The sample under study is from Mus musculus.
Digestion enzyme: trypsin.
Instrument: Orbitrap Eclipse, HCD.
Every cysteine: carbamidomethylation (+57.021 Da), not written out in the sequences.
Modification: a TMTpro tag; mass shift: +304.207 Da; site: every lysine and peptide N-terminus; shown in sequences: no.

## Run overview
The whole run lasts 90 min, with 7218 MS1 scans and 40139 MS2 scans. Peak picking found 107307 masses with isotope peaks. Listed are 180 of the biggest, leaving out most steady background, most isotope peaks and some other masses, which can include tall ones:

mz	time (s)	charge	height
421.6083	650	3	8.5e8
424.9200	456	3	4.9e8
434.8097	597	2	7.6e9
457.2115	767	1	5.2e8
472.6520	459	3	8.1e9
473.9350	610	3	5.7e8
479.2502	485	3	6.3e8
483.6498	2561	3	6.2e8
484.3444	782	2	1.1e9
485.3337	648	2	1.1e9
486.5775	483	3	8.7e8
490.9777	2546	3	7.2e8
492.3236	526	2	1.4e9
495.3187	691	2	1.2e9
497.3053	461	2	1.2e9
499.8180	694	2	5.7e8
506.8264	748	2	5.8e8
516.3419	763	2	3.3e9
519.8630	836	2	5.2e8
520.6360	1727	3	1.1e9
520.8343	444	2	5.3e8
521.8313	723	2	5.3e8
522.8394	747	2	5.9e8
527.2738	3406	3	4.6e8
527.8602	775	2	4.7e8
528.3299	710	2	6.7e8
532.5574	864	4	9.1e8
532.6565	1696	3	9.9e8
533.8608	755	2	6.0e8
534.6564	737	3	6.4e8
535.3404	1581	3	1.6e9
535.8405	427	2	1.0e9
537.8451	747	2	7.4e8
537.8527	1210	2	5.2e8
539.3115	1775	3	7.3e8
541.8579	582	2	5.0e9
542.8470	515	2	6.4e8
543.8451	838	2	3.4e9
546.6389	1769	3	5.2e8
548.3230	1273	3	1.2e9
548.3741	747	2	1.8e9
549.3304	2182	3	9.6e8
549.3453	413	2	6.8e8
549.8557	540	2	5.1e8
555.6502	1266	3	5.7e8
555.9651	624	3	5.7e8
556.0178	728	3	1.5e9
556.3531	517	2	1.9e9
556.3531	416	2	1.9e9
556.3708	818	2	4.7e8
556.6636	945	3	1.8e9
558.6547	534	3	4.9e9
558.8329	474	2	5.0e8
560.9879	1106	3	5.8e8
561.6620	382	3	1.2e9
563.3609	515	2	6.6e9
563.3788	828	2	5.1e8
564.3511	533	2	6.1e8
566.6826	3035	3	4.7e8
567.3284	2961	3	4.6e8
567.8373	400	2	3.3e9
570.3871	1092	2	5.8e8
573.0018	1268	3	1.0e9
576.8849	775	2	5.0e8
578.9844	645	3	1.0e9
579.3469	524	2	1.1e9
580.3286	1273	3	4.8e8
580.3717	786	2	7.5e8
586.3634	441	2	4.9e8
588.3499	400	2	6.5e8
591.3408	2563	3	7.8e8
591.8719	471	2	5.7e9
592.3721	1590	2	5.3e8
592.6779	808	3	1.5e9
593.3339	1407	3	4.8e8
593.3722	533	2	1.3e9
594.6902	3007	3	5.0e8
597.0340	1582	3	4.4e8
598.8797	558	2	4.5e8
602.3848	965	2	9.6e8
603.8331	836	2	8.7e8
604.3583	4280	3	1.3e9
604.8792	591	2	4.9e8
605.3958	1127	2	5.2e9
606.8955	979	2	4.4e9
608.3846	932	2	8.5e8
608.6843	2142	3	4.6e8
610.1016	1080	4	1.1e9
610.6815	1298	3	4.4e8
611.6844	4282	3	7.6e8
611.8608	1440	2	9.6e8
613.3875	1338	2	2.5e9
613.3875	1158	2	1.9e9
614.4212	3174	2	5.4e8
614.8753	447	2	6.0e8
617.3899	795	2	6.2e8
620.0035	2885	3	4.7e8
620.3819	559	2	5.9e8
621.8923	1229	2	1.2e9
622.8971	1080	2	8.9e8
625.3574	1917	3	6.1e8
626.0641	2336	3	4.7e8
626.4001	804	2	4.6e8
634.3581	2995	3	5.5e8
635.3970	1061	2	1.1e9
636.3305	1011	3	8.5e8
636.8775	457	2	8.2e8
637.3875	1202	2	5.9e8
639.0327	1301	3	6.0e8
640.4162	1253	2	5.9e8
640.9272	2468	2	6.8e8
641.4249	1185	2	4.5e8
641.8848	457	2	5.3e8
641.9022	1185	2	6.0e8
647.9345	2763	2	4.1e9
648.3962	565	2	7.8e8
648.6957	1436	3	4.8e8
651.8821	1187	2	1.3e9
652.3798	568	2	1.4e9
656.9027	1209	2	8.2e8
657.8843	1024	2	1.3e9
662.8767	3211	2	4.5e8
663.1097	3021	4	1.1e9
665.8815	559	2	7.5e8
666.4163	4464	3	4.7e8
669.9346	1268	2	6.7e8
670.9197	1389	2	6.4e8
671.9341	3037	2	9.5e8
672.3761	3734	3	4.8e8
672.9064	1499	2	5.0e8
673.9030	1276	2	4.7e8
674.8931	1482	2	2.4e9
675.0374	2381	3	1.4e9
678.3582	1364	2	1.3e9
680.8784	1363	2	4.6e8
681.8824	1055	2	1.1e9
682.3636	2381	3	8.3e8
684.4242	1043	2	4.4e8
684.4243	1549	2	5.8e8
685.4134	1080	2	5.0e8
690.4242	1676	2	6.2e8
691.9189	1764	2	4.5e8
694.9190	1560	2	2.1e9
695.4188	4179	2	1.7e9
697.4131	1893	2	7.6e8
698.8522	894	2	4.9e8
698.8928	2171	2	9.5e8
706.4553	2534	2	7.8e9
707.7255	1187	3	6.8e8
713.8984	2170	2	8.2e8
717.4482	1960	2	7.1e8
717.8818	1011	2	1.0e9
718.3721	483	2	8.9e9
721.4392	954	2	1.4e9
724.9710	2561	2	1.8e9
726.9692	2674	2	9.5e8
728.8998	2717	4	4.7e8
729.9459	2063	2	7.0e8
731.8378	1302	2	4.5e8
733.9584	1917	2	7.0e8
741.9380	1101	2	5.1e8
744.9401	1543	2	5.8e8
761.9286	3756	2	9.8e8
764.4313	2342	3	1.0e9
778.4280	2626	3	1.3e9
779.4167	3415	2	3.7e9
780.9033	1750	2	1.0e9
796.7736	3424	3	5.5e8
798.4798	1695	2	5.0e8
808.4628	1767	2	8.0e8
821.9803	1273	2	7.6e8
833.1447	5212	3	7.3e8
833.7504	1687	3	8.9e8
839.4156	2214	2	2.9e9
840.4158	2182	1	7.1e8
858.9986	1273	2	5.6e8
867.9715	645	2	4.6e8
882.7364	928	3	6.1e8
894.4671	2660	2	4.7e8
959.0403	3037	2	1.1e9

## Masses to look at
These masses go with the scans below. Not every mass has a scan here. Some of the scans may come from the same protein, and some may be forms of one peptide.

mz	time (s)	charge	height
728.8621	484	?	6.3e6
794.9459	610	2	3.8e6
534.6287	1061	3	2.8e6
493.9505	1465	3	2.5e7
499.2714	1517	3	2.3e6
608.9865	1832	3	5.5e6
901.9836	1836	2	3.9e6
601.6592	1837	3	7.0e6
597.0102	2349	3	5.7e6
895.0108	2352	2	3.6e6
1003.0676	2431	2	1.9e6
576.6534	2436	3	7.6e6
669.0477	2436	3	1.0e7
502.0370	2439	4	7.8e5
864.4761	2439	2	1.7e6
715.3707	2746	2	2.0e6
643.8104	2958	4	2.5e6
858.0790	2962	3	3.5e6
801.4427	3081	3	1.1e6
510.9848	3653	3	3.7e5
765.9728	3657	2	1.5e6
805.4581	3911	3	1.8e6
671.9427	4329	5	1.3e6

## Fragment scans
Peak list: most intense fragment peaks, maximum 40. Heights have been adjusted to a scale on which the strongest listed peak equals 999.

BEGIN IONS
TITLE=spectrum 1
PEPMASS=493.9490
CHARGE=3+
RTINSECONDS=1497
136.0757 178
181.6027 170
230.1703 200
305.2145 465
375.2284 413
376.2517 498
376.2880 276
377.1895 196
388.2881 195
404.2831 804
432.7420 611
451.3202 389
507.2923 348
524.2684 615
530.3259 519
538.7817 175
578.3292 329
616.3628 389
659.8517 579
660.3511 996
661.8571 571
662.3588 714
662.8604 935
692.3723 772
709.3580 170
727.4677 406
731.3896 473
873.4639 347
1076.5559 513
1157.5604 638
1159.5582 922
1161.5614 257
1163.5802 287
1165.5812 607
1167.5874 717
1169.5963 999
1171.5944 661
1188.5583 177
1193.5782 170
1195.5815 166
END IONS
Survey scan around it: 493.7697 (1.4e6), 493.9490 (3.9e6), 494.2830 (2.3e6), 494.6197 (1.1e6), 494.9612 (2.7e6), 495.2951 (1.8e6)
Marked peaks: imm. Y = 136.0757, cleaved tag = 305.2145, a1 = 376.2880, b1 = 404.2831, y4++ = 432.7420, y1 = 451.3202, y6++ = 538.7817, b3 = 616.3628, y3 = 727.4677, y6 = 1076.5559
Suggested sequence: VPDDIYK and a sodium ion in place of a proton (+21.982 Da), position not fixed by the fragments 90%

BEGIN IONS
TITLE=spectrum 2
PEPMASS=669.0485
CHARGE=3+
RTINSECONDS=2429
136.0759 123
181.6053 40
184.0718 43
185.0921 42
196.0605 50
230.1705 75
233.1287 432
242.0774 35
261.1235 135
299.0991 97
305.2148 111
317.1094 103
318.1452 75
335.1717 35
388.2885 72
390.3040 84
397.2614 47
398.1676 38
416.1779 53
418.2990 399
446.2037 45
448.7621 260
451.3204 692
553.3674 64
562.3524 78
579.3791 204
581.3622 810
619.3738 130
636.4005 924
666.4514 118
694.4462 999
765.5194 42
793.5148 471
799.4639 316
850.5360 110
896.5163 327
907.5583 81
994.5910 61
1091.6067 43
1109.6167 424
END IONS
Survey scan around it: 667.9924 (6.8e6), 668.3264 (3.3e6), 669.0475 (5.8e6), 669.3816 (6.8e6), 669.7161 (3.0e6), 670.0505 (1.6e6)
Marked peaks: imm. Y = 136.0759, int(PY-CO) = 233.1287, int(PY) = 261.1235, cleaved tag = 305.2148, int(GGSD) = 317.1094, int(PYG) = 318.1452, a1 = 390.3040, b1 = 418.2990, int(PYGQ) = 446.2037, y5++ = 448.7621, y1 = 451.3204, a2 = 553.3674, y2-NH3 = 562.3524, y2 = 579.3791, b2 = 581.3622, y3-NH3 = 619.3738, y3 = 636.4005, a3 = 666.4514, b3 = 694.4462, a4 = 765.5194, b4 = 793.5148, y4 = 799.4639, b5 = 850.5360, y5 = 896.5163, b6 = 907.5583, b7 = 994.5910, b8-H2O = 1091.6067, b8 = 1109.6167
Suggested sequence: LYIVGGSDPYGQK 99%

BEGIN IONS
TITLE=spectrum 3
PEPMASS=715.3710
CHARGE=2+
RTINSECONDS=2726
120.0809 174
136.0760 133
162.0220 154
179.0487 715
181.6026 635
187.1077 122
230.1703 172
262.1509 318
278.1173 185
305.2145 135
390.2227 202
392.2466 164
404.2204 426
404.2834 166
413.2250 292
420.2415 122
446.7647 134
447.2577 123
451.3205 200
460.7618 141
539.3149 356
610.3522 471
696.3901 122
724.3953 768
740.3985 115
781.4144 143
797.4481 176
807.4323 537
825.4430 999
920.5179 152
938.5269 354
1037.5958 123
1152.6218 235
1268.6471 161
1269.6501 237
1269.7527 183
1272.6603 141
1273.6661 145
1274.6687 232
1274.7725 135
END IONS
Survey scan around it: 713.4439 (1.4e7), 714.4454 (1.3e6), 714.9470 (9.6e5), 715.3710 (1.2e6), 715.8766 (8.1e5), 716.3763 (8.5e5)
Marked peaks: imm. F = 120.0809, y1 = 179.0487, y2 = 278.1173, cleaved tag = 305.2145, b1 = 392.2466, b2 = 539.3149, b3 = 610.3522, b4 = 724.3953, a5 = 797.4481, b5-H2O = 807.4323, b5 = 825.4430, b6-H2O = 920.5179, b6 = 938.5269, b7 = 1037.5958, b8 = 1152.6218
Suggested sequence: SFANTLVDVC 99%

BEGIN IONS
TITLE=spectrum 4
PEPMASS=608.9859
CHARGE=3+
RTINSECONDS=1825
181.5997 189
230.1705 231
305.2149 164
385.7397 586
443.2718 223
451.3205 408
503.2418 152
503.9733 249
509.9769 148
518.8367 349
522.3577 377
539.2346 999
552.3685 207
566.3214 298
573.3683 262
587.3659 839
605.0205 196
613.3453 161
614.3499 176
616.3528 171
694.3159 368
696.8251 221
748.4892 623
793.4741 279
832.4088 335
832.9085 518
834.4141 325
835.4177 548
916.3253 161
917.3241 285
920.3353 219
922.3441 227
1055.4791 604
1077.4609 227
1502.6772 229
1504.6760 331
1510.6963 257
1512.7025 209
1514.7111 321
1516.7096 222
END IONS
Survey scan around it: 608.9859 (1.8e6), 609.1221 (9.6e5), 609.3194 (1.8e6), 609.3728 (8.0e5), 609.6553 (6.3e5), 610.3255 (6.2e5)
Marked peaks: cleaved tag = 305.2149, y1 = 451.3205, y2 = 552.3685, y7++ = 566.3214, b3 = 694.3159, y4 = 748.4892, b6 = 1077.4609
Suggested sequence: NCDVFDPVTK with a sodium ion in place of a proton (+21.982 Da) (unlocalised) 40%

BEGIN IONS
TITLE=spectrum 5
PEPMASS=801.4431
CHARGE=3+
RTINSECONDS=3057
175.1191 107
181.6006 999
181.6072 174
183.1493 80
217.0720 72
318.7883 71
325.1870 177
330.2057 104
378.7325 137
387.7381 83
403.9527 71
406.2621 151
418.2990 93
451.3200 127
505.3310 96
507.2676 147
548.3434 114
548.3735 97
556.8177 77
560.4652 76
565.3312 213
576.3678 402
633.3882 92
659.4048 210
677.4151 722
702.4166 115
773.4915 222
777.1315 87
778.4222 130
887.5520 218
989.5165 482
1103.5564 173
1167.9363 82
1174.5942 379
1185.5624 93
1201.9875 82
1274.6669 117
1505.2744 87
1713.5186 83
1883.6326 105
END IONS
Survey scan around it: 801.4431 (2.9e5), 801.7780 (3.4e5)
Marked peaks: none made
Suggested sequence: unidentified

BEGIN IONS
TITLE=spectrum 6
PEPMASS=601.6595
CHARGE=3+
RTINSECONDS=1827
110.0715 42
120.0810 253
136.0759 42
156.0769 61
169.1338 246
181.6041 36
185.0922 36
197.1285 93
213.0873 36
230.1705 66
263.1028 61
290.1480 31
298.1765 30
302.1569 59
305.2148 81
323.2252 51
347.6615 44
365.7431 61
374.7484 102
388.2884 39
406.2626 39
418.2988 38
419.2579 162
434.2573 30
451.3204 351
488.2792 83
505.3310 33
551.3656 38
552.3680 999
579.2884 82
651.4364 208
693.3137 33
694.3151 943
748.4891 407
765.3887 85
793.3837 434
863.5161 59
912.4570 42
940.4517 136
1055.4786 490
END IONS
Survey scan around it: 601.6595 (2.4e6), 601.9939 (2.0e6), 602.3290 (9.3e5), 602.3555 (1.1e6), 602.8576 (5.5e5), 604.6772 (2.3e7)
Marked peaks: imm. F = 120.0810, int(PV-CO) = 169.1338, int(DP-CO) = 185.0922, int(PV) = 197.1285, int(DP) = 213.0873, int(FD) = 263.1028, int(PVT) = 298.1765, cleaved tag = 305.2148, y4-H2O++ = 365.7431, y4++ = 374.7484, b1 = 419.2579, y1 = 451.3204, y2 = 552.3680, b2 = 579.2884, y3 = 651.4364, b3 = 694.3151, y4 = 748.4891, a4 = 765.3887, b4 = 793.3837, y5 = 863.5161, a5 = 912.4570, b5 = 940.4517, b6 = 1055.4786
Suggested sequence: NCDVFDPVTK 99%

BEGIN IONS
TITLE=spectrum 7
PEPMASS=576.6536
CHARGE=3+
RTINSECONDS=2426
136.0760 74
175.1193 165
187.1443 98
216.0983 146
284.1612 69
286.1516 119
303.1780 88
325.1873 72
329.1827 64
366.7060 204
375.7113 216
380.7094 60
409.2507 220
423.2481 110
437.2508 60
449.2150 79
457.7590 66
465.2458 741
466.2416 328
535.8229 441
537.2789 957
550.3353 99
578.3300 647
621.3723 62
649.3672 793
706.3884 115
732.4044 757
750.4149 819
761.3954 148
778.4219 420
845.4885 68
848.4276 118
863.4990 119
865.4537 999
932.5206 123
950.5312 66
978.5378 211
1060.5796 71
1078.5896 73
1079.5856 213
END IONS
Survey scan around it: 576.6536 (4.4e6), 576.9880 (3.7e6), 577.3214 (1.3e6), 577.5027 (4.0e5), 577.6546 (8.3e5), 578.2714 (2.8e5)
Marked peaks: imm. Y = 136.0760, y1 = 175.1193, int(SQ) = 216.0983, y2-NH3 = 286.1516, y2 = 303.1780, int(LSQ) = 329.1827, a1 = 437.2508, y3-NH3 = 449.2150, b1 = 465.2458, y3 = 466.2416, y4 = 537.2789, a2 = 550.3353, b2 = 578.3300, a3 = 621.3723, b3 = 649.3672, b4-H2O = 732.4044, b4 = 750.4149, y6-NH3 = 761.3954, y6 = 778.4219, b5-H2O = 845.4885, y7-NH3 = 848.4276, b5 = 863.4990, y7 = 865.4537, b6-H2O = 932.5206, b6 = 950.5312, y8 = 978.5378, b7-H2O = 1060.5796, b7 = 1078.5896, y9 = 1079.5856
Suggested sequence: CLATLSQIAYQR 99%

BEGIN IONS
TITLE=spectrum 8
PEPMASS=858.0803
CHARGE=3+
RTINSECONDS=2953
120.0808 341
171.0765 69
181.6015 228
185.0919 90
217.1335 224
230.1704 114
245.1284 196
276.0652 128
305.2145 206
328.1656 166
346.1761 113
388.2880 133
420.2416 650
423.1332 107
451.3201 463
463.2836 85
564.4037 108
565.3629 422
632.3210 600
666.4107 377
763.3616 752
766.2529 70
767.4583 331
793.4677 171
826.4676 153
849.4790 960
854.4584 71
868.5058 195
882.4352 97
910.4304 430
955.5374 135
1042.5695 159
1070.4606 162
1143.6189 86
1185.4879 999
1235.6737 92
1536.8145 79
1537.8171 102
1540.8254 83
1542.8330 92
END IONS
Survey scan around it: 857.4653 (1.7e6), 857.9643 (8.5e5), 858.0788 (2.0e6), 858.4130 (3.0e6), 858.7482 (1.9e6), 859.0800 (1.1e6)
Marked peaks: imm. F = 120.0808, int(PF-CO) = 217.1335, int(PF) = 245.1284, int(CD) = 276.0652, cleaved tag = 305.2145, int(PFT-H2O) = 328.1656, int(PFT) = 346.1761, b1 = 420.2416, int(FCD) = 423.1332, y1 = 451.3201, y2 = 565.3629, b3 = 632.3210, y3 = 666.4107, b4 = 763.3616, int(PDMFCD) = 766.2529, y4 = 767.4583, y5 = 868.5058, a5 = 882.4352, b5 = 910.4304, y6 = 955.5374, y7 = 1042.5695, b6 = 1070.4606, y8 = 1143.6189, b7 = 1185.4879
Suggested sequence: DPDMFCDPFTSSTTTNK 99%

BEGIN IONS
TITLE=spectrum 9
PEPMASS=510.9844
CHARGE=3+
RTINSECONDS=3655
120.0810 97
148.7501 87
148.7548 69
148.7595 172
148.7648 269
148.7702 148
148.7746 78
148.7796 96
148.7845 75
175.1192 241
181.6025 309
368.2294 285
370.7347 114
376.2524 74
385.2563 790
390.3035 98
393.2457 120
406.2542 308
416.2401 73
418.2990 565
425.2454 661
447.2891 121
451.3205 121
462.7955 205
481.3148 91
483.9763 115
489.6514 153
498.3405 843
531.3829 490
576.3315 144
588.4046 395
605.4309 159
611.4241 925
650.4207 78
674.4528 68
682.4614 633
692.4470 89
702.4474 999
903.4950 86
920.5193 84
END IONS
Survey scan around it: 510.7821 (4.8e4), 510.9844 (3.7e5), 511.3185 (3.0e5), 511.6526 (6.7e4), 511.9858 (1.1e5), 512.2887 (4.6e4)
Marked peaks: y1 = 175.1192, y3-NH3 = 368.2294, y3 = 385.2563, a1 = 390.3035, b1 = 418.2990, y4-NH3 = 481.3148, precursor-CH4SO+++ = 489.6514, y4 = 498.3405, b2 = 531.3829, b3 = 588.4046, y5 = 611.4241, a4 = 674.4528, y6 = 682.4614, b4 = 702.4474, b6-NH3 = 903.4950, b6 = 920.5193
Suggested sequence: LIGNM[Oxidation]ALLPLR 99%

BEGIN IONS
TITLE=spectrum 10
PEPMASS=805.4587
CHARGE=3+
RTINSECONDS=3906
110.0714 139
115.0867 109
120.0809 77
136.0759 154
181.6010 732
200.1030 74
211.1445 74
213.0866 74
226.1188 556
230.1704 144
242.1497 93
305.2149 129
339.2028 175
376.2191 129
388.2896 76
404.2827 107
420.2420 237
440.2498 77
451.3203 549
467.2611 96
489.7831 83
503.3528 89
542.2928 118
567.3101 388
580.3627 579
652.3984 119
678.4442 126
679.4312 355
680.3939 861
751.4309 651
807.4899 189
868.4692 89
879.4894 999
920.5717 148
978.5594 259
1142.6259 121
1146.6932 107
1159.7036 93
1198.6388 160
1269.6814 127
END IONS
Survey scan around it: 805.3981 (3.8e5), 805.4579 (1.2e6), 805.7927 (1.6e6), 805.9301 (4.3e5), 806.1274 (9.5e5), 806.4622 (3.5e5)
Marked peaks: imm. F = 120.0809, imm. Y = 136.0759, int(AQ) = 200.1030, int(PQ) = 226.1188, int(QL) = 242.1497, cleaved tag = 305.2149, int(PQL) = 339.2028, b1 = 420.2420, y1 = 451.3203, int(PQLQ) = 467.2611, b2 = 567.3101, y2 = 580.3627, a3 = 652.3984, y3 = 679.4312, b3 = 680.3939, b4 = 751.4309, y4 = 807.4899, b5 = 879.4894, y5 = 920.5717, b6 = 978.5594, b8 = 1198.6388, b9 = 1269.6814
Suggested sequence: DFLAQVYGAPQLQVEK 99%

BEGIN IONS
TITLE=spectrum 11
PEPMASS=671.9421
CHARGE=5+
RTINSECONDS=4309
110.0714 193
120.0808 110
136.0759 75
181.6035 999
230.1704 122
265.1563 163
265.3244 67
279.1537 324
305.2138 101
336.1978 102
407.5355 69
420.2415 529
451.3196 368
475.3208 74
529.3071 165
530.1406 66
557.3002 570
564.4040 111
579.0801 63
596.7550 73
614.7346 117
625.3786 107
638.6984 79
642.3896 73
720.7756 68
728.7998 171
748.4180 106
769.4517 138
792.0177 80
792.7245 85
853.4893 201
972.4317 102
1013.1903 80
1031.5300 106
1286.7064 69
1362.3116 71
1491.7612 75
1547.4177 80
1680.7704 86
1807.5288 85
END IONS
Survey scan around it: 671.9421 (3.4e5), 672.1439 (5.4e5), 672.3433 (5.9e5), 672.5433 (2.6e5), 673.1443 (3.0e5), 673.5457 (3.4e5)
Marked peaks: none made
Suggested sequence: no reliable match

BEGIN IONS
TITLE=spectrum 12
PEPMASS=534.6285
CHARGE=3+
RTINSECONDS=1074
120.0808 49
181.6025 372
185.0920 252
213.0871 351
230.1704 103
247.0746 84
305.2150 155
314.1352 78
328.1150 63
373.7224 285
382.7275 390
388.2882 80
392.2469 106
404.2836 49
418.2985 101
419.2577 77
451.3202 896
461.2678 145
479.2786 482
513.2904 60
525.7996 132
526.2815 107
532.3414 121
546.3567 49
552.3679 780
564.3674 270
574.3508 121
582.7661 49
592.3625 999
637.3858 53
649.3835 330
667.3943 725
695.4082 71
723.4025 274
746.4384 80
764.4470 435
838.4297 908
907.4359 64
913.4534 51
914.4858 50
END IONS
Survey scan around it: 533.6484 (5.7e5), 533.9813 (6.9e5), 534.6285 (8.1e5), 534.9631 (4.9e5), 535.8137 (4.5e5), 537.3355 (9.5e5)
Marked peaks: int(DP-CO) = 185.0920, int(DP) = 213.0871, int(MD) = 247.0746, cleaved tag = 305.2150, int(PDT) = 314.1352, int(DPD) = 328.1150, y4-H2O++ = 373.7224, y4++ = 382.7275, b1 = 392.2469, y1 = 451.3202, b2-H2O = 461.2678, b2 = 479.2786, y2 = 552.3679, a3 = 564.3674, b3-H2O = 574.3508, b3 = 592.3625, y3-H2O = 649.3835, y3 = 667.3943, a4 = 695.4082, b4 = 723.4025, y4-H2O = 746.4384, y4 = 764.4470, b5 = 838.4297
Suggested sequence: SSLMDPDTK 99%

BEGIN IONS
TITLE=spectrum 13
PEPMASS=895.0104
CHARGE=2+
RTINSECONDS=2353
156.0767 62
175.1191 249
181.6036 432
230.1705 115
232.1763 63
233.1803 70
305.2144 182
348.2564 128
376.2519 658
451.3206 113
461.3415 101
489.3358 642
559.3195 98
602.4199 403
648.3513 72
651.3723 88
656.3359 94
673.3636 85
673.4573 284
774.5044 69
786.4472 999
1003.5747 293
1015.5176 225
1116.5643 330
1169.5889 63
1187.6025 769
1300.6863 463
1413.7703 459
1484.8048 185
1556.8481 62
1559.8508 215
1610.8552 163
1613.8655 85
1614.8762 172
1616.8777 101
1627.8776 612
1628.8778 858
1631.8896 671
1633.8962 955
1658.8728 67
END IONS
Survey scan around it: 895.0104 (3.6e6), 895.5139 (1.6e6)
Marked peaks: y1 = 175.1191, cleaved tag = 305.2144, a1 = 348.2564, b1 = 376.2519, a2 = 461.3415, b2 = 489.3358, y5 = 559.3195, b3 = 602.4199, y6-NH3 = 656.3359, y6 = 673.3636, b4 = 673.4573, b5 = 774.5044, y7 = 786.4472, b8 = 1003.5747, y10 = 1015.5176, y11 = 1116.5643, y12-H2O = 1169.5889, y12 = 1187.6025, y13 = 1300.6863, y14 = 1413.7703
Suggested sequence: ALIATGGDINAAIER 99%

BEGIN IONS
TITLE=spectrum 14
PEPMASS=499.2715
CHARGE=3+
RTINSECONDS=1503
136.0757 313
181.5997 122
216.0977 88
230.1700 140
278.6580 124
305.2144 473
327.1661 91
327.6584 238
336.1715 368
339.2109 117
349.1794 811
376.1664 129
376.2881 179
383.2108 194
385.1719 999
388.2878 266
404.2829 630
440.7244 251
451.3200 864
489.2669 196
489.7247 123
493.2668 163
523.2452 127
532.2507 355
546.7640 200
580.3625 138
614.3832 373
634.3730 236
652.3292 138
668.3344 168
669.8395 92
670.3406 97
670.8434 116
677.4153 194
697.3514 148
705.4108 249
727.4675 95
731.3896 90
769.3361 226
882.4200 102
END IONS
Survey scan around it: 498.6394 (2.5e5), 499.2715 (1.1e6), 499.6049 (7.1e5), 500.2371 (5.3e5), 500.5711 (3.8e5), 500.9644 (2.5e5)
Against scan 1, the neutral mass is about 15.97 Da heavier. The peaks in common include scan 1's b1, y1 and y3. Moved by the same mass, divided by the ion's charge: that scan's y4++ to 440.7244, y6++ to 546.7640.
Marked peaks: imm. Y = 136.0757, cleaved tag = 305.2144, a1 = 376.2881, b1 = 404.2829, y4++ = 440.7244, y1 = 451.3200, y5-NH3++ = 489.7247, precursor-H2O+++ = 493.2668, y6++ = 546.7640, y2 = 614.3832, y3 = 727.4675, b4 = 769.3361, b5 = 882.4200
Suggested sequence: VPDDIYK and a calcium ion in place of two protons (+37.947 Da), position not fixed by the fragments 90%

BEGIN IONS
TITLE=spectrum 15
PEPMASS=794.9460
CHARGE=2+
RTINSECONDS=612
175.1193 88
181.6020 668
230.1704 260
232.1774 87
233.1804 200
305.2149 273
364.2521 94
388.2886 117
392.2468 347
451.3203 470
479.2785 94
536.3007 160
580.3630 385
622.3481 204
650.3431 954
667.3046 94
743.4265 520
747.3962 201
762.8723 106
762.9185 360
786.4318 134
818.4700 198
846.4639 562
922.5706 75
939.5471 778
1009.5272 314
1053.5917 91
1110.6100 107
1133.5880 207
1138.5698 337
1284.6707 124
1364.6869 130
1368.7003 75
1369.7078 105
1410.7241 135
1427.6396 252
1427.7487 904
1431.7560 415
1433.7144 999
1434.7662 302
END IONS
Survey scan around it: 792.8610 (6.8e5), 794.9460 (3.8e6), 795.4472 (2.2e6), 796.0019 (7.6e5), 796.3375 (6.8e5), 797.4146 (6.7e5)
Marked peaks: cleaved tag = 305.2149, a1 = 364.2521, b1 = 392.2468, y1 = 451.3203, b2 = 479.2785, b3 = 536.3007, y2 = 580.3630, a4 = 622.3481, b4 = 650.3431, y3 = 743.4265, b5 = 747.3962, precursor-NH3++ = 786.4318, a6 = 818.4700, b6 = 846.4639, y5 = 939.5471, b7 = 1009.5272, y6 = 1053.5917, y7 = 1110.6100, b8 = 1138.5698
Suggested sequence: SSGNPVYEK 99%

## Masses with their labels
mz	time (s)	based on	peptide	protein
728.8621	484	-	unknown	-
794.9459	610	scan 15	SSGNPVYEK	Eps15
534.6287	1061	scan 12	SSLMDPDTK	Arpc3
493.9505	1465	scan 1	VPDDIYK + a sodium ion in place of a proton (+21.982 Da) (site open)	Psmd2
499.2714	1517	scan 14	VPDDIYK, carrying a calcium ion in place of two protons (+37.947 Da) at an undetermined site	Psmd2
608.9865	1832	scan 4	NCDVFDPVTK plus a sodium ion in place of a proton (+21.982 Da), site not determined (only a guess)	Ivns1abp, if the peptide is right
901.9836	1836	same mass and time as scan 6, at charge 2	NCDVFDPVTK	Ivns1abp
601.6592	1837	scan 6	NCDVFDPVTK	Ivns1abp
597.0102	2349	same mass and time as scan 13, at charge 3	ALIATGGDINAAIER	Ubqln1 (or a close relative)
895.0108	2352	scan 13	ALIATGGDINAAIER	Ubqln1 (or a close relative)
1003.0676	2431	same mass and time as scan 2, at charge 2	LYIVGGSDPYGQK	Ivns1abp
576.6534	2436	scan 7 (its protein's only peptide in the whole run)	CLATLSQIAYQR	Cald1 (rests on one peptide)
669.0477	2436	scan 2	LYIVGGSDPYGQK	Ivns1abp
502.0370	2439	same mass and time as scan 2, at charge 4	LYIVGGSDPYGQK	Ivns1abp
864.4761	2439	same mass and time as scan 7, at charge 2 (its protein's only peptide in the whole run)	CLATLSQIAYQR	Cald1 (rests on one peptide)
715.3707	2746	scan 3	SFANTLVDVC	Psmd2
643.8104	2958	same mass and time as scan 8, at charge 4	DPDMFCDPFTSSTTTNK	Eps15
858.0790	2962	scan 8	DPDMFCDPFTSSTTTNK	Eps15
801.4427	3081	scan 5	unknown	-
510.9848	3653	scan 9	LIGNM[Oxidation]ALLPLR	Arpc3
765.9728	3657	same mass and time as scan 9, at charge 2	LIGNM[Oxidation]ALLPLR	Arpc3
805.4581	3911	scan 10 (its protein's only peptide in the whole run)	DFLAQVYGAPQLQVEK	Mgat1 (rests on one peptide)
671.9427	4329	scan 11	unknown	-

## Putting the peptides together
- Scans 1, 3 and 14: 2 peptides of 26S proteasome non-ATPase regulatory subunit 2 (Psmd2, Q8VDM4). These scans cover residues 344-350 and 589-598 of its 908 residues.
- Scans 2 and 6: 2 peptides of Influenza virus NS1A-binding protein homolog (Ivns1abp, Q920Q8). These scans cover residues 465-477 and 481-490 of its 642 residues. Scan 4 may belong here too.
- Scans 8 and 15: 2 peptides of Epidermal growth factor receptor substrate 15 (Eps15, P42567). These scans cover residues 13-21 and 821-837 of its 897 residues.
- Scans 9 and 12: 2 peptides of Actin-related protein 2/3 complex subunit 3 (Arpc3, Q9JM76). These scans cover residues 6-25 of its 178 residues.